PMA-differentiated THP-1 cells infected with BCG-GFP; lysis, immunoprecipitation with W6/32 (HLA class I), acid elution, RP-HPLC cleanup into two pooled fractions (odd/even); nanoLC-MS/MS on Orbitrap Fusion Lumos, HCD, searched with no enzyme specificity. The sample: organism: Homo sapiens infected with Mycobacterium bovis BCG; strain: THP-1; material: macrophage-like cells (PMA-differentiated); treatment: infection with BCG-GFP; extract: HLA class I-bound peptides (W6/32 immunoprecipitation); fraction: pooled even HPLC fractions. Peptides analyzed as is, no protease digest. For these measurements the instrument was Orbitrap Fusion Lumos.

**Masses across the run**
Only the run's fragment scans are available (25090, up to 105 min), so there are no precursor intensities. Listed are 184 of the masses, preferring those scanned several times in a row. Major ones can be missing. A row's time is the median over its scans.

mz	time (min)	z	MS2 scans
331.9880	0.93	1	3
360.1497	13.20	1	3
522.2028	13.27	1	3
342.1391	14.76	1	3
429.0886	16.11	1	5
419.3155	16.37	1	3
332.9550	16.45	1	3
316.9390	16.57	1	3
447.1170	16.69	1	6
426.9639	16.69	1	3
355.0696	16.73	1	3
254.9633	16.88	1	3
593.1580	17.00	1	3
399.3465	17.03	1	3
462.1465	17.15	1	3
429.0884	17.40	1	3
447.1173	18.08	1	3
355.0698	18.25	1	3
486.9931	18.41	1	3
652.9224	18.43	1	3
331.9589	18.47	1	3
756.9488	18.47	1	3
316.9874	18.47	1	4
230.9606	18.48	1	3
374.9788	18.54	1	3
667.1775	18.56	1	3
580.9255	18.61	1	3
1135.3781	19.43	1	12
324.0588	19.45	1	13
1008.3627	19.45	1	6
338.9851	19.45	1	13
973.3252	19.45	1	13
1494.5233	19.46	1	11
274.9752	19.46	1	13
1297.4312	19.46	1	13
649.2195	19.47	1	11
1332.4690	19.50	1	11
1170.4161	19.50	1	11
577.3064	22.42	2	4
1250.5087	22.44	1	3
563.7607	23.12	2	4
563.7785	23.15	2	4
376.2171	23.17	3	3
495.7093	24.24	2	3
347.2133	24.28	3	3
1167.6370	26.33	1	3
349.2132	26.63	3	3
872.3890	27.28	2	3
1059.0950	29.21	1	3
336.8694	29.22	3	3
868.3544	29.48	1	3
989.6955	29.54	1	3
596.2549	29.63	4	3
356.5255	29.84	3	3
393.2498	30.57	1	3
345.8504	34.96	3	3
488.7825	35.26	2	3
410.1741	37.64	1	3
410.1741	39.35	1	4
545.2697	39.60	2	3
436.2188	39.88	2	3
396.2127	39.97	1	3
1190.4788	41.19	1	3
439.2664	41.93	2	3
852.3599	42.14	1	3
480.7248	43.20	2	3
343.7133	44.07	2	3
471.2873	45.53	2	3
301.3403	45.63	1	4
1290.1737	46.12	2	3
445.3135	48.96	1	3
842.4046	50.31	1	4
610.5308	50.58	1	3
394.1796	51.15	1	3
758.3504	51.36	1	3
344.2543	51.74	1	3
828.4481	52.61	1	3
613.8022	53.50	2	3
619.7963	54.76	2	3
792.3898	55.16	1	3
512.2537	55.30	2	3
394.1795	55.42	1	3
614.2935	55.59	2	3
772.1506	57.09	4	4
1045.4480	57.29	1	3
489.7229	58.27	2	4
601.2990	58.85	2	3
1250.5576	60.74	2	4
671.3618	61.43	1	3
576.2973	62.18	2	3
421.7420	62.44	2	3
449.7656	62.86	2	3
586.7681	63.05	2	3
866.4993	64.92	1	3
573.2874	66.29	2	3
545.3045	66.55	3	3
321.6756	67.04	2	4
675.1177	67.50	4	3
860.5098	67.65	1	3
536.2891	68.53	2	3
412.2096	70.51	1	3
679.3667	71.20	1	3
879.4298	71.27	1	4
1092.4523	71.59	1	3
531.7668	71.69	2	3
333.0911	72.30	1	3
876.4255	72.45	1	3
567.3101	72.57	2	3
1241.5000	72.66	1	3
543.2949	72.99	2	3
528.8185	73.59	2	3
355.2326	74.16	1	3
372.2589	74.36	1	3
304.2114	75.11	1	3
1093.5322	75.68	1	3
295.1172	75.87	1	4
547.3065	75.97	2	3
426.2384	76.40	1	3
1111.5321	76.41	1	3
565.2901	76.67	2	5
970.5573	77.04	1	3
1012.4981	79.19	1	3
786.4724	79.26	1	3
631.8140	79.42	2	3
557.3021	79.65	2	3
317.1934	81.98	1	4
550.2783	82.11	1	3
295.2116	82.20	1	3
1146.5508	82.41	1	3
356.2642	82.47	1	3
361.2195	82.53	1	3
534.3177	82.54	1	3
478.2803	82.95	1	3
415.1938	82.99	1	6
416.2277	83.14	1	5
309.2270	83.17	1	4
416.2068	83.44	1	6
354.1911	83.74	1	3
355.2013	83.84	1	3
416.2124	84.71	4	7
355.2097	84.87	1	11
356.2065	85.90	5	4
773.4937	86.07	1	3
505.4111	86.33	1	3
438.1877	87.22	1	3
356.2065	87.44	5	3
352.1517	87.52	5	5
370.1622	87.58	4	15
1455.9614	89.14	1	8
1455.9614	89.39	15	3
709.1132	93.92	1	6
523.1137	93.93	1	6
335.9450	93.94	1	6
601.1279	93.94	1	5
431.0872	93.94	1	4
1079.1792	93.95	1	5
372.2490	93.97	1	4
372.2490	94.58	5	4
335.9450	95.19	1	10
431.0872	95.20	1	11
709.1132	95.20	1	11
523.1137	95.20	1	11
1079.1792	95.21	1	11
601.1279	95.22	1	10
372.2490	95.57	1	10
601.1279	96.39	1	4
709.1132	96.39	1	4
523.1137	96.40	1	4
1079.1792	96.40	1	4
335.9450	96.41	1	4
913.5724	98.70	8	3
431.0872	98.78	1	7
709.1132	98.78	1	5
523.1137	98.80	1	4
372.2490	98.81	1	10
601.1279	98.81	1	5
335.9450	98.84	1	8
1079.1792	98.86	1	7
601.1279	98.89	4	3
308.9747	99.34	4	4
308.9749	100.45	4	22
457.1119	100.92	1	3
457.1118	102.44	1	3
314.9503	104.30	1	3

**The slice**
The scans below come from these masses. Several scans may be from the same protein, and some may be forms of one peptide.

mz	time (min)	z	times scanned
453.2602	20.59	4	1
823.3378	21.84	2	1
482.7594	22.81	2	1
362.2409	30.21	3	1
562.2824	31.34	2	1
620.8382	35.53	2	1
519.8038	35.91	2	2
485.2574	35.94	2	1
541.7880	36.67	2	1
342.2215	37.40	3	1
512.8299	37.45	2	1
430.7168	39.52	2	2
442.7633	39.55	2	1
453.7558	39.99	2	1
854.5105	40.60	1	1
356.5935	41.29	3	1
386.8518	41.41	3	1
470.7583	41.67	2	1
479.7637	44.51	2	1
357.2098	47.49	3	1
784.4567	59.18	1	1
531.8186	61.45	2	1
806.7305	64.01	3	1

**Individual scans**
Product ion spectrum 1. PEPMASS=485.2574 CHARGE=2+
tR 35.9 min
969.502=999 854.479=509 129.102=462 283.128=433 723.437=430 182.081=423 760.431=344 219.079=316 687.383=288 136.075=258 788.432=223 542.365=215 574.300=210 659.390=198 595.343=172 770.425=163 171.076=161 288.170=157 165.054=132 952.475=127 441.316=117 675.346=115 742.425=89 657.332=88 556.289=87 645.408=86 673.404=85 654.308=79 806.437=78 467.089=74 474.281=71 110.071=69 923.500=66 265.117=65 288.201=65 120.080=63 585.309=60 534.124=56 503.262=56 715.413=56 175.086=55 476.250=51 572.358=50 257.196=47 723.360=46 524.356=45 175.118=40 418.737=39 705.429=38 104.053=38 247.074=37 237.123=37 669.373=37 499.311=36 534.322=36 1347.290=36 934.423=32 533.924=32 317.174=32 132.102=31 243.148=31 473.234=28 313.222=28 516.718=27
Best match: DMKKAITY - firm
Source protein: Geranylgeranyl transferase type-1 subunit beta (PGGT1B, P53609, Homo sapiens)
Marked peaks:
969.502=999(parent) 854.479=509(y7) 129.102=462(?) 283.128=433(y2) 723.437=430(y6) 182.081=423(y1) 760.431=344(a7) 219.079=316(a2) 687.383=288(b6) 136.075=258(imm Y) 788.432=223(b7) 542.365=215(?) 574.300=210(b5) 659.390=198(a6) 595.343=172(y5) 770.425=163(b7-H2O) 171.076=161(?) 288.170=157(?) 165.054=132(?) 952.475=127(?) 441.316=117(internal KKAI) 675.346=115(?) 742.425=89(?) 657.332=88(?) 556.289=87(b5-H2O) 645.408=86(?) 673.404=85(?) 654.308=79(?) 806.437=78(?) 467.089=74(?) 474.281=71(?) 110.071=69(?) 923.500=66(?) 265.117=65(y2-H2O) 288.201=65(?) 120.080=63(?) 585.309=60(?) 534.124=56(?) 503.262=56(b4) 715.413=56(?) 175.086=55(?) 476.250=51(parent-H2O++) 572.358=50(?) 257.196=47(internal KK) 723.360=46(?) 524.356=45(?) 175.118=40(?) 418.737=39(y7-H2O++) 705.429=38(y6-H2O) 104.053=38(imm M) 247.074=37(b2) 237.123=37(?) 669.373=37(b6-H2O) 499.311=36(?) 534.322=36(?) 1347.290=36(?) 934.423=32(?) 533.924=32(?) 317.174=32(?) 132.102=31(?) 243.148=31(?) 473.234=28(?) 313.222=28(internal KAI) 516.718=27(?)

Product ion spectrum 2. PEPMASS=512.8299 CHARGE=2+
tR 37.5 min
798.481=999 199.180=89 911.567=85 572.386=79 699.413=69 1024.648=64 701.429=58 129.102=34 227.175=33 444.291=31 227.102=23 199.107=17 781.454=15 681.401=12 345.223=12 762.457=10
Best match: ILPEKVARV - firm
Source protein: Serine/threonine-protein kinase ULK3 (ULK3, Q6PHR2, Homo sapiens)
Marked peaks:
798.481=999(y7) 199.180=89(a2) 911.567=85(y8) 572.386=79(y5) 699.413=69(?) 1024.648=64(parent) 701.429=58(y6) 129.102=34(?) 227.175=33(b2) 444.291=31(y4) 227.102=23(internal PE) 199.107=17(internal PE-CO) 781.454=15(y7-NH3) 681.401=12(internal PEKVAR) 345.223=12(y3) 762.457=10(?)

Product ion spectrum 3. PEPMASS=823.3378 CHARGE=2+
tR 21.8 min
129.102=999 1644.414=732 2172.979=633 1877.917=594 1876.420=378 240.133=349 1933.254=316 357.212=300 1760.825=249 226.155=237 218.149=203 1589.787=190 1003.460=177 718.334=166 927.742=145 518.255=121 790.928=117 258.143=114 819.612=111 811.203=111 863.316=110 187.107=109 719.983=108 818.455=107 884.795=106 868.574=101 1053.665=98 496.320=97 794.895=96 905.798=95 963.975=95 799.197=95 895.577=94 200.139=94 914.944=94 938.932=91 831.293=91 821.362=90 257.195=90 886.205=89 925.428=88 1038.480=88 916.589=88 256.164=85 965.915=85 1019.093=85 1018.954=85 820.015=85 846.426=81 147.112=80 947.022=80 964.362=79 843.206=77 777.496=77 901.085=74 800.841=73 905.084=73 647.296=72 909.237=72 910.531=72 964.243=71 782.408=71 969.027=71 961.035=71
Best match: unknown

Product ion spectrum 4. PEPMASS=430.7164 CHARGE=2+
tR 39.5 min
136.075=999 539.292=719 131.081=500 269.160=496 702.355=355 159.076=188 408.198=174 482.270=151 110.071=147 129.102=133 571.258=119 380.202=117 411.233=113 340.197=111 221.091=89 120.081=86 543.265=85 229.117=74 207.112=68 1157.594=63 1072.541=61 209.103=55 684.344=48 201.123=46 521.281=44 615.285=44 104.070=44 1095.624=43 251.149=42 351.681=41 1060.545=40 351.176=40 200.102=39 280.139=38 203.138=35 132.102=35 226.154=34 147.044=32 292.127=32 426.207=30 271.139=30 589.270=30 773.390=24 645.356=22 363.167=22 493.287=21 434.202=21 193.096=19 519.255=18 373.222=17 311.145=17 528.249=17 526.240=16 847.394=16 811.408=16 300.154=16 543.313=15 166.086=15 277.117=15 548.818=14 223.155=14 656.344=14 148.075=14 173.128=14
Best match: SAYGAAAHL - firm
Source protein: Friend leukemia integration 1 transcription factor (FLI1, Q01543, Homo sapiens)
Marked peaks:
136.075=999(imm Y) 539.292=719(y6) 131.081=500(a2) 269.160=496(y2) 702.355=355(y7) 159.076=188(b2) 408.198=174(?) 482.270=151(y5) 110.071=147(imm H) 129.102=133(?) 571.258=119(?) 380.202=117(?) 411.233=113(y4) 340.197=111(y3) 221.091=89(internal YG) 120.081=86(?) 543.265=85(?) 229.117=74(?) 207.112=68(?) 1157.594=63(?) 1072.541=61(?) 209.103=55(internal AH) 684.344=48(?) 201.123=46(?) 521.281=44(?) 615.285=44(?) 104.070=44(?) 1095.624=43(?) 251.149=42(y2-H2O) 351.681=41(y7++) 1060.545=40(?) 351.176=40(internal AAAH) 200.102=39(internal GAA) 280.139=38(internal AAH) 203.138=35(?) 132.102=35(y1) 226.154=34(?) 147.044=32(?) 292.127=32(internal AYG) 426.207=30(?) 271.139=30(internal GAAA) 589.270=30(?) 773.390=24(y8) 645.356=22(?) 363.167=22(internal AYGA) 493.287=21(?) 434.202=21(?) 193.096=19(internal YG-CO) 519.255=18(?) 373.222=17(?) 311.145=17(?) 528.249=17(?) 526.240=16(?) 847.394=16(?) 811.408=16(?) 300.154=16(?) 543.313=15(?) 166.086=15(?) 277.117=15(?) 548.818=14(?) 223.155=14(?) 656.344=14(?) 148.075=14(?) 173.128=14(?)

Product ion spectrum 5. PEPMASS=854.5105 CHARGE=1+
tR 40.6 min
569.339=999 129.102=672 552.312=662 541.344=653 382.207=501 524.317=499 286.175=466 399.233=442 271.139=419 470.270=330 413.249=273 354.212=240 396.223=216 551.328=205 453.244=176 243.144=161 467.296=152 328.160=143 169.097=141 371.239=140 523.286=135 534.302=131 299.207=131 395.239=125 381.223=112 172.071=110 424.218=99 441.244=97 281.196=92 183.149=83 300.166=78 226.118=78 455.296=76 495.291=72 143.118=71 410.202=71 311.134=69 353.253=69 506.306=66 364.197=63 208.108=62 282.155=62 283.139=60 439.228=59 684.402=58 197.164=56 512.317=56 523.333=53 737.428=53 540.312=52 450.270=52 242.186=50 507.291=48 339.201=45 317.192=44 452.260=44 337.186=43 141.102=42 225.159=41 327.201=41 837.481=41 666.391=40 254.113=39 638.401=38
Best match: GLKNGVPAV - firm
Source protein: Coatomer subunit alpha (COPA, P53621, Homo sapiens)
Marked peaks:
569.339=999(b6) 129.102=672(?) 552.312=662(b6-NH3) 541.344=653(a6) 382.207=501(?) 524.317=499(?) 286.175=466(y3) 399.233=442(internal KNGV) 271.139=419(internal NGV) 470.270=330(b5) 413.249=273(b4) 354.212=240(?) 396.223=216(b4-NH3) 551.328=205(b6-H2O) 453.244=176(b5-NH3) 243.144=161(?) 467.296=152(?) 328.160=143(?) 169.097=141(?) 371.239=140(?) 523.286=135(?) 534.302=131(?) 299.207=131(b3) 395.239=125(b4-H2O) 381.223=112(?) 172.071=110(?) 424.218=99(?) 441.244=97(?) 281.196=92(?) 183.149=83(?) 300.166=78(internal KNG) 226.118=78(?) 455.296=76(?) 495.291=72(?) 143.118=71(a2) 410.202=71(?) 311.134=69(?) 353.253=69(?) 506.306=66(?) 364.197=63(?) 208.108=62(?) 282.155=62(?) 283.139=60(?) 439.228=59(?) 684.402=58(y7) 197.164=56(?) 512.317=56(?) 523.333=53(?) 737.428=53(b8) 540.312=52(?) 450.270=52(?) 242.186=50(?) 507.291=48(?) 339.201=45(?) 317.192=44(?) 452.260=44(b5-H2O) 337.186=43(?) 141.102=42(?) 225.159=41(?) 327.201=41(?) 837.481=41(parent-NH3) 666.391=40(b7) 254.113=39(?) 638.401=38(a7)

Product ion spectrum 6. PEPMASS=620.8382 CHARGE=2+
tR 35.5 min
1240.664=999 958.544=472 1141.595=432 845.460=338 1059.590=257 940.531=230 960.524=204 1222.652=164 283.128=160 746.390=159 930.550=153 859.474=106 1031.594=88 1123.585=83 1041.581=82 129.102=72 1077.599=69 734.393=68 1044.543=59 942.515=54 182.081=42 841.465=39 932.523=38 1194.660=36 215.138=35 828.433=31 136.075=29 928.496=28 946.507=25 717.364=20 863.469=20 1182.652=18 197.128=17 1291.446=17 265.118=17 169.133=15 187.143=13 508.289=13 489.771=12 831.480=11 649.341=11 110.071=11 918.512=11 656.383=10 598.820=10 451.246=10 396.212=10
Best match: VPYRNSKLTY - firm
Source protein: Kinesin-like protein KIFC1 (KIFC1, Q9BW19, Homo sapiens)
Marked peaks:
1240.664=999(parent) 958.544=472(b8) 1141.595=432(y9) 845.460=338(b7) 1059.590=257(b9) 940.531=230(b8-H2O) 960.524=204(?) 1222.652=164(?) 283.128=160(y2) 746.390=159(internal PYRNSK) 930.550=153(a8) 859.474=106(?) 1031.594=88(a9) 1123.585=83(y9-H2O) 1041.581=82(b9-H2O) 129.102=72(?) 1077.599=69(?) 734.393=68(?) 1044.543=59(y8) 942.515=54(?) 182.081=42(y1) 841.465=39(?) 932.523=38(?) 1194.660=36(?) 215.138=35(internal LT) 828.433=31(b7-NH3) 136.075=29(imm Y) 928.496=28(?) 946.507=25(?) 717.364=20(b6) 863.469=20(y7-H2O) 1182.652=18(?) 197.128=17(b2) 1291.446=17(?) 265.118=17(y2-H2O) 169.133=15(a2) 187.143=13(internal LT-CO) 508.289=13(?) 489.771=12(?) 831.480=11(?) 649.341=11(?) 110.071=11(?) 918.512=11(?) 656.383=10(?) 598.820=10(?) 451.246=10(?) 396.212=10(y3)

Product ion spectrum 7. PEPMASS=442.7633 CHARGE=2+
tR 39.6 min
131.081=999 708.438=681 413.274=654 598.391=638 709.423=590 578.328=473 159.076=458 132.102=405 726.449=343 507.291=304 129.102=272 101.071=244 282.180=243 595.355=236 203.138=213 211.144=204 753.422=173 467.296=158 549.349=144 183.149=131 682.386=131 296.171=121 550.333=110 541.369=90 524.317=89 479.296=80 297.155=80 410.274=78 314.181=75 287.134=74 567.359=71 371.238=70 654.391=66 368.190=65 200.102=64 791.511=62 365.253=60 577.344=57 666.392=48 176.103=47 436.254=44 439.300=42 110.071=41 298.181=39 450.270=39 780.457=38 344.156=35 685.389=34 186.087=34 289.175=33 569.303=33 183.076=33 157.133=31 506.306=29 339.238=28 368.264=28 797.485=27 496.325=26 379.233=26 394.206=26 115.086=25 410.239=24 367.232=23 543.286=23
Best match: SAQGKPLAL - firm
Source protein: Ran GTPase-activating protein 1 (RANGAP1, P46060, Homo sapiens)
Marked peaks:
131.081=999(a2) 708.438=681(?) 413.274=654(y4) 598.391=638(y6) 709.423=590(y7-NH3) 578.328=473(?) 159.076=458(b2) 132.102=405(y1) 726.449=343(y7) 507.291=304(?) 129.102=272(?) 101.071=244(imm Q) 282.180=243(internal PLA) 595.355=236(?) 203.138=213(y2) 211.144=204(internal PL) 753.422=173(b8) 467.296=158(?) 549.349=144(?) 183.149=131(internal PL-CO) 682.386=131(b7) 296.171=121(?) 550.333=110(?) 541.369=90(y5) 524.317=89(?) 479.296=80(?) 297.155=80(?) 410.274=78(internal KPLA) 314.181=75(internal QGK) 287.134=74(b3) 567.359=71(?) 371.238=70(?) 654.391=66(a7) 368.190=65(?) 200.102=64(internal AQ) 791.511=62(?) 365.253=60(?) 577.344=57(?) 666.392=48(?) 176.103=47(?) 436.254=44(?) 439.300=42(?) 110.071=41(?) 298.181=39(?) 450.270=39(?) 780.457=38(y8-NH3) 344.156=35(b4) 685.389=34(?) 186.087=34(internal QG) 289.175=33(?) 569.303=33(b6) 183.076=33(?) 157.133=31(?) 506.306=29(?) 339.238=28(internal KPL) 368.264=28(?) 797.485=27(y8) 496.325=26(?) 379.233=26(?) 394.206=26(?) 115.086=25(?) 410.239=24(?) 367.232=23(?) 543.286=23(?)

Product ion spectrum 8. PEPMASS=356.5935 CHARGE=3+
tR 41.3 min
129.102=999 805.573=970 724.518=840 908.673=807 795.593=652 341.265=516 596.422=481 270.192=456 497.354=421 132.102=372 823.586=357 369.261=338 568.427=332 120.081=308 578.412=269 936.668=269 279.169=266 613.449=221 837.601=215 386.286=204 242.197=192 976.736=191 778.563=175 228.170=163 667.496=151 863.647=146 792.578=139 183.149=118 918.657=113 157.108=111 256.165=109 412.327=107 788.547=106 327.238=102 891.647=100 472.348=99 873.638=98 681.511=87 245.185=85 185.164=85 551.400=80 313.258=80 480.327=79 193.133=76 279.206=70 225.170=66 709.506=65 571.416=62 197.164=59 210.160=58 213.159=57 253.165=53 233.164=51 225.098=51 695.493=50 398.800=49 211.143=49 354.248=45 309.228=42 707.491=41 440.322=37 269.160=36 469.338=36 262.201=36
Best match: RLVKVKVLL - firm
Source protein: AT-rich interactive domain-containing protein 4A (ARID4A, P29374, Homo sapiens)
Marked peaks:
129.102=999(?) 805.573=970(b7-H2O) 724.518=840(b6) 908.673=807(a8) 795.593=652(a7) 341.265=516(a3) 596.422=481(b5) 270.192=456(b2) 497.354=421(b4) 132.102=372(y1) 823.586=357(b7) 369.261=338(b3) 568.427=332(a5) 120.081=308(?) 578.412=269(b5-H2O) 936.668=269(b8) 279.169=266(?) 613.449=221(?) 837.601=215(?) 386.286=204(?) 242.197=192(a2) 976.736=191(?) 778.563=175(?) 228.170=163(internal VK) 667.496=151(?) 863.647=146(?) 792.578=139(?) 183.149=118(?) 918.657=113(b8-H2O) 157.108=111(?) 256.165=109(?) 412.327=107(?) 788.547=106(?) 327.238=102(internal VKV) 891.647=100(?) 472.348=99(y4) 873.638=98(?) 681.511=87(?) 245.185=85(y2) 185.164=85(internal LV-CO) 551.400=80(?) 313.258=80(?) 480.327=79(b4-NH3) 193.133=76(?) 279.206=70(?) 225.170=66(?) 709.506=65(?) 571.416=62(y5) 197.164=59(?) 210.160=58(?) 213.159=57(internal LV) 253.165=53(b2-NH3) 233.164=51(?) 225.098=51(?) 695.493=50(?) 398.800=49(?) 211.143=49(?) 354.248=45(b6-NH3++) 309.228=42(?) 707.491=41(b6-NH3) 440.322=37(internal LVKV) 269.160=36(?) 469.338=36(?) 262.201=36(?)

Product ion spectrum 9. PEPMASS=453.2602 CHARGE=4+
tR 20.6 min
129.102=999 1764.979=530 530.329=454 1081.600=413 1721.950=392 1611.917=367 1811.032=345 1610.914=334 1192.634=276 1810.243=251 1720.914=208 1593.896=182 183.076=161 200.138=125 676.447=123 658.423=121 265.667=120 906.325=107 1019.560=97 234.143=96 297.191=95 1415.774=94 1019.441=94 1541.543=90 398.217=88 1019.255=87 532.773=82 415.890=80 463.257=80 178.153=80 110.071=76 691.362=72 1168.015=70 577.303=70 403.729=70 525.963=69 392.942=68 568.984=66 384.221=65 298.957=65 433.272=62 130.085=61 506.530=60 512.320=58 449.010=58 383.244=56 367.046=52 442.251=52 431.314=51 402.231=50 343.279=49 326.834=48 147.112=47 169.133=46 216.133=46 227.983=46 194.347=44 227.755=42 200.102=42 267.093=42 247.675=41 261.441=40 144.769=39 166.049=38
Best match: AQGQRKFQAHKPAKSK - good
Source protein: Leydig cell tumor 10 kDa protein homolog (C19orf53, Q9UNZ5, Homo sapiens)
Marked peaks:
129.102=999(y1-H2O) 1764.979=530(?) 530.329=454(y5) 1081.600=413(?) 1721.950=392(y15-NH3) 1611.917=367(y14 isotope) 1811.032=345(?) 1610.914=334(y14) 1192.634=276(?) 1810.243=251(?) 1720.914=208(?) 1593.896=182(y14-NH3) 183.076=161(b2-NH3) 200.138=125(?) 676.447=123(?) 658.423=121(y6) 265.667=120(y5++) 906.325=107(?) 1019.560=97(?) 234.143=96(y2) 297.191=95(internal KPA) 1415.774=94(?) 1019.441=94(?) 1541.543=90(?) 398.217=88(?) 1019.255=87(?) 532.773=82(?) 415.890=80(?) 463.257=80(?) 178.153=80(?) 110.071=76(imm H) 691.362=72(?) 1168.015=70(?) 577.303=70(?) 403.729=70(?) 525.963=69(?) 392.942=68(?) 568.984=66(?) 384.221=65(internal PAKS) 298.957=65(?) 433.272=62(y4) 130.085=61(y1-NH3) 506.530=60(?) 512.320=58(y5-H2O) 449.010=58(?) 383.244=56(?) 367.046=52(?) 442.251=52(?) 431.314=51(?) 402.231=50(?) 343.279=49(?) 326.834=48(?) 147.112=47(y1) 169.133=46(?) 216.133=46(y2-H2O) 227.983=46(?) 194.347=44(?) 227.755=42(?) 200.102=42(b2) 267.093=42(?) 247.675=41(?) 261.441=40(?) 144.769=39(?) 166.049=38(?)

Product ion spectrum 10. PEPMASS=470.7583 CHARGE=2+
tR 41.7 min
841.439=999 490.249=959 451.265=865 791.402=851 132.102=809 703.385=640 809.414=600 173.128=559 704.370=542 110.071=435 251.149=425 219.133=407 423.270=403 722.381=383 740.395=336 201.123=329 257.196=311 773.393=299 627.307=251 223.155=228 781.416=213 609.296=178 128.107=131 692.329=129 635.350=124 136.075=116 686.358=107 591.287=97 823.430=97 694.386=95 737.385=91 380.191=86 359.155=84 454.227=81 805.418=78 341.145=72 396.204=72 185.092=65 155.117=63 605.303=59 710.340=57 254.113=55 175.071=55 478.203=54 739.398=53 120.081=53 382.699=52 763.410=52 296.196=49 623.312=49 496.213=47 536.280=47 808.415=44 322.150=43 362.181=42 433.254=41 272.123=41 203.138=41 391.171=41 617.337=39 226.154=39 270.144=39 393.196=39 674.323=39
Best match: VTIHPSSSL - firm
Source protein: Glucocorticoid modulatory element-binding protein 1 (GMEB1, Q9Y692, Homo sapiens)
Marked peaks:
841.439=999(y8) 490.249=959(y5) 451.265=865(b4) 791.402=851(b8-H2O) 132.102=809(y1) 703.385=640(?) 809.414=600(b8) 173.128=559(a2) 704.370=542(b7-H2O) 110.071=435(imm H) 251.149=425(internal IH) 219.133=407(y2) 423.270=403(a4) 722.381=383(b7) 740.395=336(y7) 201.123=329(b2) 257.196=311(?) 773.393=299(?) 627.307=251(y6) 223.155=228(internal IH-CO) 781.416=213(a8) 609.296=178(y6-H2O) 128.107=131(?) 692.329=129(?) 635.350=124(b6) 136.075=116(?) 686.358=107(?) 591.287=97(?) 823.430=97(y8-H2O) 694.386=95(a7) 737.385=91(?) 380.191=86(?) 359.155=84(internal PSSS) 454.227=81(?) 805.418=78(?) 341.145=72(?) 396.204=72(b8-H2O++) 185.092=65(internal PS) 155.117=63(?) 605.303=59(?) 710.340=57(?) 254.113=55(internal PSS-H2O) 175.071=55(internal SS) 478.203=54(?) 739.398=53(?) 120.081=53(?) 382.699=52(?) 763.410=52(?) 296.196=49(b3-H2O) 623.312=49(?) 496.213=47(?) 536.280=47(?) 808.415=44(?) 322.150=43(internal HPS) 362.181=42(?) 433.254=41(b4-H2O) 272.123=41(internal PSS) 203.138=41(?) 391.171=41(?) 617.337=39(b6-H2O) 226.154=39(?) 270.144=39(?) 393.196=39(y4) 674.323=39(?)

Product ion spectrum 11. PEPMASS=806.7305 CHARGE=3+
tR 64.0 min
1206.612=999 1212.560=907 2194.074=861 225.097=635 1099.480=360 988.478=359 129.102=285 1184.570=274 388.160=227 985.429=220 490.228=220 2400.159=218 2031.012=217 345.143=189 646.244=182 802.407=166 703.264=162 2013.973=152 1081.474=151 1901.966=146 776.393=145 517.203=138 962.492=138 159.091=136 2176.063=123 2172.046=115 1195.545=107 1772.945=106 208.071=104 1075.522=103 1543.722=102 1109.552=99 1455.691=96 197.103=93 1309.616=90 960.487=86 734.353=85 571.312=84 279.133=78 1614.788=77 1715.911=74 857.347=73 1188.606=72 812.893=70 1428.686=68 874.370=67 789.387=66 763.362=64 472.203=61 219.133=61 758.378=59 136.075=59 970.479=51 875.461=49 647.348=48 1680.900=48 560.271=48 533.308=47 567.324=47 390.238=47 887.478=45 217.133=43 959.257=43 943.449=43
Best match: SHYEEGPGKNLPFSVENKWSL - firm
Source protein: Cytochrome c oxidase subunit 7C, mitochondrial (COX7C, P15954, Homo sapiens)
Marked peaks:
1206.612=999(y10) 1212.560=907(b11) 2194.074=861(y19) 225.097=635(b2) 1099.480=360(b10) 988.478=359(?) 129.102=285(?) 1184.570=274(a11) 388.160=227(b3) 985.429=220(b9) 490.228=220(?) 2400.159=218(?) 2031.012=217(y18) 345.143=189(?) 646.244=182(b5) 802.407=166(?) 703.264=162(b6) 2013.973=152(b18) 1081.474=151(b10-H2O) 1901.966=146(y17) 776.393=145(y6) 517.203=138(b4) 962.492=138(y8) 159.091=136(imm W) 2176.063=123(y19-H2O) 2172.046=115(?) 1195.545=107(b11-NH3) 1772.945=106(y16) 208.071=104(?) 1075.522=103(?) 1543.722=102(b14) 1109.552=99(y9) 1455.691=96(?) 197.103=93(a2) 1309.616=90(b12) 960.487=86(?) 734.353=85(?) 571.312=84(?) 279.133=78(?) 1614.788=77(?) 1715.911=74(y15) 857.347=73(b8) 1188.606=72(y10-H2O) 812.893=70(b15-H2O++) 1428.686=68(?) 874.370=67(?) 789.387=66(?) 763.362=64(b14-H2O++) 472.203=61(?) 219.133=61(y2) 758.378=59(y6-H2O) 136.075=59(imm Y) 970.479=51(?) 875.461=49(y7) 647.348=48(y5) 1680.900=48(?) 560.271=48(internal PFSVE) 533.308=47(y4) 567.324=47(?) 390.238=47(?) 887.478=45(?) 217.133=43(?) 959.257=43(?) 943.449=43(b17++)

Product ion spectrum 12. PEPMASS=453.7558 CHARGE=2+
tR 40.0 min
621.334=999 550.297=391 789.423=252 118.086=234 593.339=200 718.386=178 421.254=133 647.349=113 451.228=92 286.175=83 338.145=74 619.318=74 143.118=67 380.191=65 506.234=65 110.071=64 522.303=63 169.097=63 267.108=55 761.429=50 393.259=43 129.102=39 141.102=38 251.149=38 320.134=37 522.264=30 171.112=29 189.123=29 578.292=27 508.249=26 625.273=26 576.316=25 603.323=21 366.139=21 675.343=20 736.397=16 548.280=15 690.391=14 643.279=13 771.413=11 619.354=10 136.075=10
Best match: AVIHEAPAV - firm
Source protein: NF-kappa-B inhibitor epsilon (NFKBIE, O00221, Homo sapiens)
Marked peaks:
621.334=999(b6) 550.297=391(b5) 789.423=252(b8) 118.086=234(y1) 593.339=200(a6) 718.386=178(b7) 421.254=133(b4) 647.349=113(?) 451.228=92(internal IHEA) 286.175=83(y3) 338.145=74(internal HEA) 619.318=74(?) 143.118=67(a2) 380.191=65(internal IHE) 506.234=65(?) 110.071=64(imm H) 522.303=63(a5) 169.097=63(internal AP) 267.108=55(internal HE) 761.429=50(a8) 393.259=43(a4) 129.102=39(?) 141.102=38(internal AP-CO) 251.149=38(internal IH) 320.134=37(internal HEA-H2O) 522.264=30(?) 171.112=29(b2) 189.123=29(y2) 578.292=27(?) 508.249=26(?) 625.273=26(?) 576.316=25(?) 603.323=21(b6-H2O) 366.139=21(?) 675.343=20(?) 736.397=16(y7) 548.280=15(?) 690.391=14(a7) 643.279=13(?) 771.413=11(b8-H2O) 619.354=10(?) 136.075=10(?)

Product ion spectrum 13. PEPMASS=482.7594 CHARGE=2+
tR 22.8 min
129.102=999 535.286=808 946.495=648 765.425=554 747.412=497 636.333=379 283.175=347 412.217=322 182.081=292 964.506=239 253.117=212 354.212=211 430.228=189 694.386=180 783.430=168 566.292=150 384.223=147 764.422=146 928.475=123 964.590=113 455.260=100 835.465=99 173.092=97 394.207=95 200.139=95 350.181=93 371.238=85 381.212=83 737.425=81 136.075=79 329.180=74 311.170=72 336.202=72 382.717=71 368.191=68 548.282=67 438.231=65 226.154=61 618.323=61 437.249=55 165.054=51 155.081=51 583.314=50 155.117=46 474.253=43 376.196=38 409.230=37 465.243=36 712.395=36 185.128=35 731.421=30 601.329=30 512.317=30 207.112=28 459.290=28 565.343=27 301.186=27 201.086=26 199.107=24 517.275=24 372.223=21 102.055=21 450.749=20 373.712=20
Best match: EAKTPGKAY - firm
Source protein: Etoposide-induced protein 2.4 homolog (EI24, O14681, Homo sapiens)
Marked peaks:
129.102=999(?) 535.286=808(y5) 946.495=648(?) 765.425=554(b8-H2O) 747.412=497(?) 636.333=379(y6) 283.175=347(internal PGK) 412.217=322(b4-H2O) 182.081=292(y1) 964.506=239(parent) 253.117=212(y2) 354.212=211(internal PGKA) 430.228=189(b4) 694.386=180(b7-H2O) 783.430=168(b8) 566.292=150(b6-H2O) 384.223=147(internal KTPG) 764.422=146(y7) 928.475=123(?) 964.590=113(?) 455.260=100(?) 835.465=99(y8) 173.092=97(a2) 394.207=95(?) 200.139=95(internal AK) 350.181=93(?) 371.238=85(?) 381.212=83(y3) 737.425=81(?) 136.075=79(imm Y) 329.180=74(b3) 311.170=72(b3-H2O) 336.202=72(?) 382.717=71(y7++) 368.191=68(?) 548.282=67(?) 438.231=65(y4) 226.154=61(?) 618.323=61(y6-H2O) 437.249=55(?) 165.054=51(?) 155.081=51(internal PG) 583.314=50(?) 155.117=46(?) 474.253=43(?) 376.196=38(?) 409.230=37(y8-H2O++) 465.243=36(?) 712.395=36(b7) 185.128=35(?) 731.421=30(?) 601.329=30(?) 512.317=30(?) 207.112=28(?) 459.290=28(?) 565.343=27(?) 301.186=27(a3) 201.086=26(b2) 199.107=24(internal TP) 517.275=24(?) 372.223=21(?) 102.055=21(a1) 450.749=20(?) 373.712=20(y7-H2O++)

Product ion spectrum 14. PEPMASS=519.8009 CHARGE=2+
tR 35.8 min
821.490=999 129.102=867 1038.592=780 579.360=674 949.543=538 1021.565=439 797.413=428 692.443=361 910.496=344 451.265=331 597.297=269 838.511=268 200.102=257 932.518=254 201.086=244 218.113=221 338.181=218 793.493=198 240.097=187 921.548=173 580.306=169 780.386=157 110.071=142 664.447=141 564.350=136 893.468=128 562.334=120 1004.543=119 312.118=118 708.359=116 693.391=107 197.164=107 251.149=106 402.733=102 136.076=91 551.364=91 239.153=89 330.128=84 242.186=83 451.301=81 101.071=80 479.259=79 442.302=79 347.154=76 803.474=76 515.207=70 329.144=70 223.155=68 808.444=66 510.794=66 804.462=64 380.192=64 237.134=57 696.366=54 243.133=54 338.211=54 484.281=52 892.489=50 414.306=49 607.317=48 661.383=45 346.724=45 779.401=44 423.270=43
Best match: KLTVHIEQA - firm
Source protein: Protocadherin Fat 1 (FAT1, Q14517, Homo sapiens)
Marked peaks:
821.490=999(b7) 129.102=867(?) 1038.592=780(parent) 579.360=674(b5) 949.543=538(b8) 1021.565=439(?) 797.413=428(y7) 692.443=361(b6) 910.496=344(y8) 451.265=331(internal LTVH) 597.297=269(y5) 838.511=268(?) 200.102=257(y2-H2O) 932.518=254(b8-NH3) 201.086=244(y2-NH3) 218.113=221(y2) 338.181=218(internal TVH) 793.493=198(a7) 240.097=187(?) 921.548=173(a8) 580.306=169(?) 780.386=157(y7-NH3) 110.071=142(imm H) 664.447=141(a6) 564.350=136(?) 893.468=128(y8-NH3) 562.334=120(b5-NH3) 1004.543=119(?) 312.118=118(?) 708.359=116(?) 693.391=107(?) 197.164=107(?) 251.149=106(internal HI) 402.733=102(b7-NH3++) 136.076=91(?) 551.364=91(a5) 239.153=89(?) 330.128=84(y3-NH3) 242.186=83(b2) 451.301=81(?) 101.071=80(imm Q) 479.259=79(internal VHIE) 442.302=79(b4) 347.154=76(y3) 803.474=76(b7-H2O) 515.207=70(?) 329.144=70(y3-H2O) 223.155=68(internal HI-CO) 808.444=66(?) 510.794=66(parent-H2O++) 804.462=64(b7-NH3) 380.192=64(internal HIE) 237.134=57(internal VH) 696.366=54(y6) 243.133=54(internal IE) 338.211=54(b6-NH3++) 484.281=52(?) 892.489=50(y8-H2O) 414.306=49(a4) 607.317=48(?) 661.383=45(?) 346.724=45(b6++) 779.401=44(y7-H2O) 423.270=43(?)

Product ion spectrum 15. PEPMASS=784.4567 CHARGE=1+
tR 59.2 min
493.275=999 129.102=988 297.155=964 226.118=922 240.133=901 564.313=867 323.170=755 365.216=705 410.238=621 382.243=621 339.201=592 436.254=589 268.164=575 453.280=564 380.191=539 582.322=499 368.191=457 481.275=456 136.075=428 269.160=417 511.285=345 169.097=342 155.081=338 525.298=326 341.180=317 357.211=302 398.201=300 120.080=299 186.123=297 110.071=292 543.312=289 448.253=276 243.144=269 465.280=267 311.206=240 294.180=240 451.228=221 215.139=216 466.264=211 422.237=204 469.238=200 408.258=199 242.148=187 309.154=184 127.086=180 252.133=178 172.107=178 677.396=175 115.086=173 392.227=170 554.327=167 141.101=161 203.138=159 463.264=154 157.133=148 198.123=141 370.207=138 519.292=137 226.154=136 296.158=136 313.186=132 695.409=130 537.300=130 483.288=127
Best match: ALGPAATLA - firm
Source protein: Transforming growth factor-beta-induced protein ig-h3 (TGFBI, Q15582, Homo sapiens)
Marked peaks:
493.275=999(?) 129.102=988(?) 297.155=964(internal GPAA) 226.118=922(internal GPA) 240.133=901(internal PAA) 564.313=867(b7-H2O) 323.170=755(?) 365.216=705(?) 410.238=621(b5) 382.243=621(a5) 339.201=592(b4) 436.254=589(?) 268.164=575(internal LGP) 453.280=564(a6) 380.191=539(?) 582.322=499(b7) 368.191=457(?) 481.275=456(b6) 136.075=428(?) 269.160=417(?) 511.285=345(?) 169.097=342(?) 155.081=338(?) 525.298=326(y6-H2O) 341.180=317(internal PAAT) 357.211=302(y4-H2O) 398.201=300(?) 120.080=299(?) 186.123=297(?) 110.071=292(?) 543.312=289(y6) 448.253=276(?) 243.144=269(?) 465.280=267(?) 311.206=240(a4) 294.180=240(?) 451.228=221(?) 215.139=216(?) 466.264=211(?) 422.237=204(?) 469.238=200(?) 408.258=199(?) 242.148=187(b3) 309.154=184(?) 127.086=180(?) 252.133=178(?) 172.107=178(?) 677.396=175(b8-H2O) 115.086=173(?) 392.227=170(b5-H2O) 554.327=167(a7) 141.101=161(?) 203.138=159(y2) 463.264=154(b6-H2O) 157.133=148(a2) 198.123=141(?) 370.207=138(?) 519.292=137(?) 226.154=136(?) 296.158=136(?) 313.186=132(?) 695.409=130(b8) 537.300=130(?) 483.288=127(?)

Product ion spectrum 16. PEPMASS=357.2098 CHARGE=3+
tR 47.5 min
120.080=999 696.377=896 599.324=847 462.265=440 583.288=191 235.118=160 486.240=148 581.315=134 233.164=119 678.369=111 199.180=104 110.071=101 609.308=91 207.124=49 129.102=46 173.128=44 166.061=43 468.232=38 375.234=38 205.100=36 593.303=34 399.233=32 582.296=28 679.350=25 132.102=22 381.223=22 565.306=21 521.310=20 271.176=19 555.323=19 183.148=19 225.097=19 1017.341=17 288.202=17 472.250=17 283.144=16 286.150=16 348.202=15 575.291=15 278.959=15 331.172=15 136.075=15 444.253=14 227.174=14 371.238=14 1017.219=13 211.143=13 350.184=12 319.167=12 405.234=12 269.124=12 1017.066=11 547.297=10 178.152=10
Best match: FLLPHSSRL - firm
Source protein: Mannosyl-oligosaccharide 1,2-alpha-mannosidase IC (MAN1C1, Q9NR34, Homo sapiens)
Marked peaks:
120.080=999(imm F) 696.377=896(y6) 599.324=847(y5) 462.265=440(y4) 583.288=191(?) 235.118=160(internal PH) 486.240=148(?) 581.315=134(y5-H2O) 233.164=119(a2) 678.369=111(y6-H2O) 199.180=104(internal LL-CO) 110.071=101(imm H) 609.308=91(?) 207.124=49(internal PH-CO) 129.102=46(?) 173.128=44(?) 166.061=43(?) 468.232=38(internal HSSR) 375.234=38(y3) 205.100=36(?) 593.303=34(?) 399.233=32(?) 582.296=28(y5-NH3) 679.350=25(y6-NH3) 132.102=22(y1) 381.223=22(?) 565.306=21(?) 521.310=20(?) 271.176=19(y2-NH3) 555.323=19(?) 183.148=19(internal LP-CO) 225.097=19(internal HS) 1017.341=17(?) 288.202=17(y2) 472.250=17(?) 283.144=16(?) 286.150=16(?) 348.202=15(internal LPH) 575.291=15(?) 278.959=15(?) 331.172=15(internal SSR) 136.075=15(?) 444.253=14(y4-H2O) 227.174=14(internal LL) 371.238=14(?) 1017.219=13(?) 211.143=13(internal LP) 350.184=12(?) 319.167=12(?) 405.234=12(y7++) 269.124=12(?) 1017.066=11(?) 547.297=10(?) 178.152=10(?)

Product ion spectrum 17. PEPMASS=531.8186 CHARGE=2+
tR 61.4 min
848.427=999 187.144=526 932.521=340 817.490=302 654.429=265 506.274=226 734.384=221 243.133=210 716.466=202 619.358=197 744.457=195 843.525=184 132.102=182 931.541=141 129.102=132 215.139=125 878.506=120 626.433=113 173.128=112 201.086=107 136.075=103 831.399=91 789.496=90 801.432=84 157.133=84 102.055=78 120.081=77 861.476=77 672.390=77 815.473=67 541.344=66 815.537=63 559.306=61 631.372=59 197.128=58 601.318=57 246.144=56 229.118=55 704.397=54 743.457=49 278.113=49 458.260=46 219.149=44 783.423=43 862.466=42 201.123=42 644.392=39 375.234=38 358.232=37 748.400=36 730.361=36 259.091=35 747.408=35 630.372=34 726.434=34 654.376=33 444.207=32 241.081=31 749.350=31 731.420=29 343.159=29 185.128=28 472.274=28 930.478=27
Best match: ALTRVIYNL - firm
Source protein: BOS complex subunit NCLN (NCLN, Q969V3, Homo sapiens)
Marked peaks:
848.427=999(?) 187.144=526(?) 932.521=340(?) 817.490=302(b7) 654.429=265(b6) 506.274=226(?) 734.384=221(?) 243.133=210(?) 716.466=202(?) 619.358=197(?) 744.457=195(?) 843.525=184(?) 132.102=182(y1) 931.541=141(b8) 129.102=132(?) 215.139=125(?) 878.506=120(y7) 626.433=113(a6) 173.128=112(?) 201.086=107(?) 136.075=103(imm Y) 831.399=91(?) 789.496=90(a7) 801.432=84(?) 157.133=84(a2) 102.055=78(?) 120.081=77(?) 861.476=77(y7-NH3) 672.390=77(?) 815.473=67(?) 541.344=66(b5) 815.537=63(?) 559.306=61(?) 631.372=59(?) 197.128=58(?) 601.318=57(?) 246.144=56(y2) 229.118=55(y2-NH3) 704.397=54(?) 743.457=49(?) 278.113=49(?) 458.260=46(?) 219.149=44(?) 783.423=43(?) 862.466=42(?) 201.123=42(?) 644.392=39(?) 375.234=38(?) 358.232=37(?) 748.400=36(?) 730.361=36(?) 259.091=35(?) 747.408=35(?) 630.372=34(?) 726.434=34(?) 654.376=33(?) 444.207=32(?) 241.081=31(?) 749.350=31(?) 731.420=29(?) 343.159=29(?) 185.128=28(b2) 472.274=28(?) 930.478=27(?)

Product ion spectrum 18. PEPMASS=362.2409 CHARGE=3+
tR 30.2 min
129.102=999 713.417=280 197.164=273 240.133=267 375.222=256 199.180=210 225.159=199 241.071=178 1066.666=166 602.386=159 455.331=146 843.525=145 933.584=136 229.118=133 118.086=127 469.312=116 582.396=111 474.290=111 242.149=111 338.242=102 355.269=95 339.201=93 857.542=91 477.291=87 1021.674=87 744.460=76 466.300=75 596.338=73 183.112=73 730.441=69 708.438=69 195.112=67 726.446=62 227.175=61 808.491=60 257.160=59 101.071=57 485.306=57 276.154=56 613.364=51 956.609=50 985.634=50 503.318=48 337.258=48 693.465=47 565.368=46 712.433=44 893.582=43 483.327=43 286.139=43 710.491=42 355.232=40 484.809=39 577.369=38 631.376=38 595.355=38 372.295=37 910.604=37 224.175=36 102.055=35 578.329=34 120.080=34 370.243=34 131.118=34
Best match: KQVILKEKV - firm
Source protein: RING finger protein 24 (RNF24, Q9Y225, Homo sapiens)
Marked peaks:
129.102=999(?) 713.417=280(?) 197.164=273(?) 240.133=267(b2-NH3) 375.222=256(y3) 199.180=210(?) 225.159=199(?) 241.071=178(?) 1066.666=166(?) 602.386=159(?) 455.331=146(?) 843.525=145(?) 933.584=136(?) 229.118=133(?) 118.086=127(y1) 469.312=116(b4) 582.396=111(b5) 474.290=111(?) 242.149=111(?) 338.242=102(?) 355.269=95(?) 339.201=93(b3-NH3) 857.542=91(?) 477.291=87(?) 1021.674=87(?) 744.460=76(?) 466.300=75(?) 596.338=73(?) 183.112=73(?) 730.441=69(?) 708.438=69(?) 195.112=67(?) 726.446=62(?) 227.175=61(?) 808.491=60(?) 257.160=59(b2) 101.071=57(imm Q) 485.306=57(y4-H2O) 276.154=56(?) 613.364=51(?) 956.609=50(y8) 985.634=50(?) 503.318=48(y4) 337.258=48(?) 693.465=47(b6-NH3) 565.368=46(b5-NH3) 712.433=44(?) 893.582=43(?) 483.327=43(?) 286.139=43(?) 710.491=42(b6) 355.232=40(?) 484.809=39(?) 577.369=38(?) 631.376=38(?) 595.355=38(?) 372.295=37(?) 910.604=37(?) 224.175=36(?) 102.055=35(imm E) 578.329=34(?) 120.080=34(b2-H2O++) 370.243=34(?) 131.118=34(?)
Likely interfering peptide: KLIVQIKGSV (3+, m/z 362.24): b3 355.269, y6 631.376, y7 730.441, y8 843.525

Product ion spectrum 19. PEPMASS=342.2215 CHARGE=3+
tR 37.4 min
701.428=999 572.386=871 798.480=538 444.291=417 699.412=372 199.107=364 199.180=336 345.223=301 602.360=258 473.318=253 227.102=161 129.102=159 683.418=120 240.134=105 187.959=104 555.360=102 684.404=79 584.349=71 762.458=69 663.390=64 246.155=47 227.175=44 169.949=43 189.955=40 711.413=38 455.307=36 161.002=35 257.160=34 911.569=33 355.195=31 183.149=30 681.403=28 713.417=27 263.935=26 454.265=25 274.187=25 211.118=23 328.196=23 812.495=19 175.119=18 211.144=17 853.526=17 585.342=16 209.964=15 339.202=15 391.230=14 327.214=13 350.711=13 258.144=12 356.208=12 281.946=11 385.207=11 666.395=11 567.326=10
Same neutral mass as scan 2, in a different charge state and at about the same time. The peaks in common include that scan's b2, y3, y4, y5, y6, y7 and y8.
Best match: ILPEKVARV - firm
Source protein: Serine/threonine-protein kinase ULK3 (ULK3, Q6PHR2, Homo sapiens)
Marked peaks:
701.428=999(y6) 572.386=871(y5) 798.480=538(y7) 444.291=417(y4) 699.412=372(?) 199.107=364(internal PE-CO) 199.180=336(a2) 345.223=301(y3) 602.360=258(?) 473.318=253(?) 227.102=161(internal PE) 129.102=159(?) 683.418=120(y6-H2O) 240.134=105(internal EK-H2O) 187.959=104(?) 555.360=102(y5-NH3) 684.404=79(y6-NH3) 584.349=71(?) 762.458=69(?) 663.390=64(?) 246.155=47(?) 227.175=44(b2) 169.949=43(?) 189.955=40(?) 711.413=38(?) 455.307=36(internal KVAR) 161.002=35(?) 257.160=34(y2-NH3) 911.569=33(y8) 355.195=31(internal PEK) 183.149=30(internal LP-CO) 681.403=28(internal PEKVAR) 713.417=27(?) 263.935=26(?) 454.265=25(internal PEKV) 274.187=25(y2) 211.118=23(?) 328.196=23(y3-NH3) 812.495=19(?) 175.119=18(?) 211.144=17(internal LP) 853.526=17(?) 585.342=16(?) 209.964=15(?) 339.202=15(?) 391.230=14(y7-NH3++) 327.214=13(y3-H2O) 350.711=13(?) 258.144=12(internal EK) 356.208=12(?) 281.946=11(?) 385.207=11(?) 666.395=11(?) 567.326=10(?)

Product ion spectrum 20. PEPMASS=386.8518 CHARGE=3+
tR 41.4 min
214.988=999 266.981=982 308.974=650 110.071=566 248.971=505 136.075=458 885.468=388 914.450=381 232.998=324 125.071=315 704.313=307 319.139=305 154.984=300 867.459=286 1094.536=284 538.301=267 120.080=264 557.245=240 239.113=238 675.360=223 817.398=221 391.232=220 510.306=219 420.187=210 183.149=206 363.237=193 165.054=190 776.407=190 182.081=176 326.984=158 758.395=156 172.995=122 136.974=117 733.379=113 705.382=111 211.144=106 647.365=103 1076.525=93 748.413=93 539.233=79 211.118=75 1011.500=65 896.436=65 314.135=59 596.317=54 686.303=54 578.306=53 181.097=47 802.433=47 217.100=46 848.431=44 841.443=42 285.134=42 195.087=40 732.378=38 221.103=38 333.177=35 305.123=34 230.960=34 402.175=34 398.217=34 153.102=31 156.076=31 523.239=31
Best match: M(ox)PPLFHTHY - firm
Source protein: Poly(A) RNA polymerase GLD2 (TENT2, Q6PIY7, Homo sapiens)
Marked peaks:
214.988=999(?) 266.981=982(?) 308.974=650(?) 110.071=566(imm H) 248.971=505(?) 136.075=458(imm Y) 885.468=388(?) 914.450=381(y7) 232.998=324(?) 125.071=315(?) 704.313=307(y5) 319.139=305(y2) 154.984=300(?) 867.459=286(?) 1094.536=284(?) 538.301=267(b5-CH4SO) 120.080=264(imm F) 557.245=240(y4) 239.113=238(?) 675.360=223(b6-CH4SO) 817.398=221(y6) 391.232=220(b4-CH4SO) 510.306=219(?) 420.187=210(y3) 183.149=206(?) 363.237=193(?) 165.054=190(?) 776.407=190(b7-CH4SO) 182.081=176(y1) 326.984=158(?) 758.395=156(?) 172.995=122(?) 136.974=117(?) 733.379=113(internal PLFHTH) 705.382=111(?) 211.144=106(?) 647.365=103(?) 1076.525=93(?) 748.413=93(?) 539.233=79(y4-H2O) 211.118=75(?) 1011.500=65(y8) 896.436=65(y7-H2O) 314.135=59(?) 596.317=54(internal PLFHT) 686.303=54(y5-H2O) 578.306=53(?) 181.097=47(b2-CH4SO) 802.433=47(?) 217.100=46(a2) 848.431=44(?) 841.443=42(?) 285.134=42(?) 195.087=40(?) 732.378=38(?) 221.103=38(?) 333.177=35(?) 305.123=34(?) 230.960=34(?) 402.175=34(y3-H2O) 398.217=34(internal LFH) 153.102=31(?) 156.076=31(?) 523.239=31(internal FHTH)

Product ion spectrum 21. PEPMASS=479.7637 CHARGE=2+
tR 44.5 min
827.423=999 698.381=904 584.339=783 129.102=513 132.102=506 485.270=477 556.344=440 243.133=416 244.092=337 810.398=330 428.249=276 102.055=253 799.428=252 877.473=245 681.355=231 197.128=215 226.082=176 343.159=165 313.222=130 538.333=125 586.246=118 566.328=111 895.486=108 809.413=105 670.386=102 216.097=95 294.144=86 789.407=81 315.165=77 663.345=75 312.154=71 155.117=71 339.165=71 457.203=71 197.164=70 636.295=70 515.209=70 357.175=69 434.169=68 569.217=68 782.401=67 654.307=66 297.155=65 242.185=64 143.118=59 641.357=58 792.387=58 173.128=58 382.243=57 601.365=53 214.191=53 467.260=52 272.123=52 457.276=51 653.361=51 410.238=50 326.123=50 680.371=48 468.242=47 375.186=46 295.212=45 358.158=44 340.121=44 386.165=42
Best match: KIADGVNEI - firm
Source protein: Tyrosine-protein phosphatase non-receptor type 12 (PTPN12, Q05209, Homo sapiens)
Marked peaks:
827.423=999(b8) 698.381=904(b7) 584.339=783(b6) 129.102=513(?) 132.102=506(y1) 485.270=477(b5) 556.344=440(a6) 243.133=416(y2-H2O) 244.092=337(internal NE) 810.398=330(b8-NH3) 428.249=276(b4) 102.055=253(imm E) 799.428=252(a8) 877.473=245(?) 681.355=231(b7-NH3) 197.128=215(?) 226.082=176(internal NE-H2O) 343.159=165(internal VNE) 313.222=130(b3) 538.333=125(?) 586.246=118(?) 566.328=111(b6-H2O) 895.486=108(?) 809.413=105(b8-H2O) 670.386=102(a7) 216.097=95(internal NE-CO) 294.144=86(?) 789.407=81(?) 315.165=77(?) 663.345=75(?) 312.154=71(?) 155.117=71(?) 339.165=71(?) 457.203=71(?) 197.164=70(?) 636.295=70(?) 515.209=70(?) 357.175=69(y3-H2O) 434.169=68(?) 569.217=68(?) 782.401=67(?) 654.307=66(?) 297.155=65(?) 242.185=64(b2) 143.118=59(?) 641.357=58(?) 792.387=58(?) 173.128=58(?) 382.243=57(?) 601.365=53(?) 214.191=53(a2) 467.260=52(b5-H2O) 272.123=52(internal DGV) 457.276=51(a5) 653.361=51(?) 410.238=50(b4-H2O) 326.123=50(?) 680.371=48(b7-H2O) 468.242=47(b5-NH3) 375.186=46(y3) 295.212=45(b3-H2O) 358.158=44(y3-NH3) 340.121=44(?) 386.165=42(internal DGVN)

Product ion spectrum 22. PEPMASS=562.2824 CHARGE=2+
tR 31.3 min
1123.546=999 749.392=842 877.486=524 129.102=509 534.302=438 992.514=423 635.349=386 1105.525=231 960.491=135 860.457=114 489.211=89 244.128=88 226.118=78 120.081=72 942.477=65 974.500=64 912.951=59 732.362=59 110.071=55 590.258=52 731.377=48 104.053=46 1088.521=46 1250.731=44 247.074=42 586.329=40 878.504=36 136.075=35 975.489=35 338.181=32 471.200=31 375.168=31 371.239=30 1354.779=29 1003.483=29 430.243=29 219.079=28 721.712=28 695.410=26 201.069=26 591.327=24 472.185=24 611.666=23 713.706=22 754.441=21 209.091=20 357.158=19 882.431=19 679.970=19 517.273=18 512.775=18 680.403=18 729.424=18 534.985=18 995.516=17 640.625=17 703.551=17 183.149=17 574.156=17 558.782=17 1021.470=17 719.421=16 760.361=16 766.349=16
Best match: MDKNTPVRY - firm
Source protein: Eukaryotic translation initiation factor 3 subunit M (EIF3M, Q7L2H7, Homo sapiens)
Marked peaks:
1123.546=999(parent) 749.392=842(y6) 877.486=524(y7) 129.102=509(?) 534.302=438(y4) 992.514=423(y8) 635.349=386(y5) 1105.525=231(?) 960.491=135(?) 860.457=114(y7-NH3) 489.211=89(b4) 244.128=88(internal DK) 226.118=78(?) 120.081=72(?) 942.477=65(b8) 974.500=64(y8-H2O) 912.951=59(?) 732.362=59(y6-NH3) 110.071=55(?) 590.258=52(b5) 731.377=48(y6-H2O) 104.053=46(imm M) 1088.521=46(?) 1250.731=44(?) 247.074=42(b2) 586.329=40(?) 878.504=36(?) 136.075=35(imm Y) 975.489=35(y8-NH3) 338.181=32(y2) 471.200=31(b4-H2O) 375.168=31(b3) 371.239=30(?) 1354.779=29(?) 1003.483=29(?) 430.243=29(y7-H2O++) 219.079=28(a2) 721.712=28(?) 695.410=26(?) 201.069=26(?) 591.327=24(?) 472.185=24(b4-NH3) 611.666=23(?) 713.706=22(?) 754.441=21(?) 209.091=20(?) 357.158=19(b3-H2O) 882.431=19(?) 679.970=19(?) 517.273=18(y4-NH3) 512.775=18(?) 680.403=18(?) 729.424=18(?) 534.985=18(?) 995.516=17(?) 640.625=17(?) 703.551=17(?) 183.149=17(?) 574.156=17(?) 558.782=17(?) 1021.470=17(?) 719.421=16(?) 760.361=16(?) 766.349=16(?)

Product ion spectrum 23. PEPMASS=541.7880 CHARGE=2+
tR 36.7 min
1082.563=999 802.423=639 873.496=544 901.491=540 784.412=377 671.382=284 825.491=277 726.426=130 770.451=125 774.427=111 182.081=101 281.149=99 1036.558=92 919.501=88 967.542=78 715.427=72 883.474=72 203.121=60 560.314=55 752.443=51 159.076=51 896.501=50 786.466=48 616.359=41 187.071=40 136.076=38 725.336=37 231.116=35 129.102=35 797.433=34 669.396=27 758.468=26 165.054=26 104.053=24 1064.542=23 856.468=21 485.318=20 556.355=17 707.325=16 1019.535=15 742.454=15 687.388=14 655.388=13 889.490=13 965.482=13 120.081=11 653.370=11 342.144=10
Best match: DAVRTKMVY - firm
Source protein: Eukaryotic translation initiation factor 3 subunit M (EIF3M, Q7L2H7, Homo sapiens)
Marked peaks:
1082.563=999(parent) 802.423=639(b7) 873.496=544(a8) 901.491=540(b8) 784.412=377(b7-H2O) 671.382=284(b6) 825.491=277(?) 726.426=130(?) 770.451=125(?) 774.427=111(a7) 182.081=101(y1) 281.149=99(y2) 1036.558=92(?) 919.501=88(?) 967.542=78(y8) 715.427=72(?) 883.474=72(b8-H2O) 203.121=60(internal MV-CO) 560.314=55(?) 752.443=51(?) 159.076=51(a2) 896.501=50(y7) 786.466=48(?) 616.359=41(?) 187.071=40(b2) 136.076=38(imm Y) 725.336=37(?) 231.116=35(internal MV) 129.102=35(?) 797.433=34(y6) 669.396=27(?) 758.468=26(?) 165.054=26(?) 104.053=24(imm M) 1064.542=23(?) 856.468=21(?) 485.318=20(internal VRTK) 556.355=17(?) 707.325=16(?) 1019.535=15(?) 742.454=15(?) 687.388=14(?) 655.388=13(?) 889.490=13(?) 965.482=13(?) 120.081=11(?) 653.370=11(b6-H2O) 342.144=10(?)

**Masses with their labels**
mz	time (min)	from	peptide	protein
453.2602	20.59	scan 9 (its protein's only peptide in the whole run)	AQGQRKFQAHKPAKSK	C19orf53 (rests on one peptide)
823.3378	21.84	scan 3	unknown	-
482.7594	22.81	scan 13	EAKTPGKAY	EI24
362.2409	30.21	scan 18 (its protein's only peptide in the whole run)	KQVILKEKV	RNF24 (rests on one peptide)
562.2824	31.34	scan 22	MDKNTPVRY	EIF3M
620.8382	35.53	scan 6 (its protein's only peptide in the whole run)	VPYRNSKLTY	KIFC1 (rests on one peptide)
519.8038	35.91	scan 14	KLTVHIEQA	FAT1
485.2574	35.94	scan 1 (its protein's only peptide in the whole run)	DMKKAITY	PGGT1B (rests on one peptide)
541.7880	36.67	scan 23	DAVRTKMVY	EIF3M
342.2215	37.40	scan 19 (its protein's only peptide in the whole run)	ILPEKVARV	ULK3 (rests on one peptide)
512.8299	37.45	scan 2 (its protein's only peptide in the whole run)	ILPEKVARV	ULK3 (rests on one peptide)
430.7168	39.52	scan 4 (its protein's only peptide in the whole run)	SAYGAAAHL	FLI1 (rests on one peptide)
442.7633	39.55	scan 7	SAQGKPLAL	RANGAP1
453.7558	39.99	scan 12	AVIHEAPAV	NFKBIE
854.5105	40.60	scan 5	GLKNGVPAV	COPA
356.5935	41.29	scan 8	RLVKVKVLL	ARID4A
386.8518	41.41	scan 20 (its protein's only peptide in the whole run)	M(ox)PPLFHTHY	TENT2 (rests on one peptide)
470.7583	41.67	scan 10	VTIHPSSSL	GMEB1
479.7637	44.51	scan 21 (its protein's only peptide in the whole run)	KIADGVNEI	PTPN12 (rests on one peptide)
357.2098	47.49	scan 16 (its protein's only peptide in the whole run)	FLLPHSSRL	MAN1C1 (rests on one peptide)
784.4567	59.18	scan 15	ALGPAATLA	TGFBI
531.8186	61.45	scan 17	ALTRVIYNL	NCLN
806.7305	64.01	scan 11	SHYEEGPGKNLPFSVENKWSL	COX7C

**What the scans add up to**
- Scans 22 and 23: 2 peptides of Eukaryotic translation initiation factor 3 subunit M (EIF3M, Q7L2H7, Homo sapiens). These scans cover residues 113-121 and 314-322 of its 374 residues.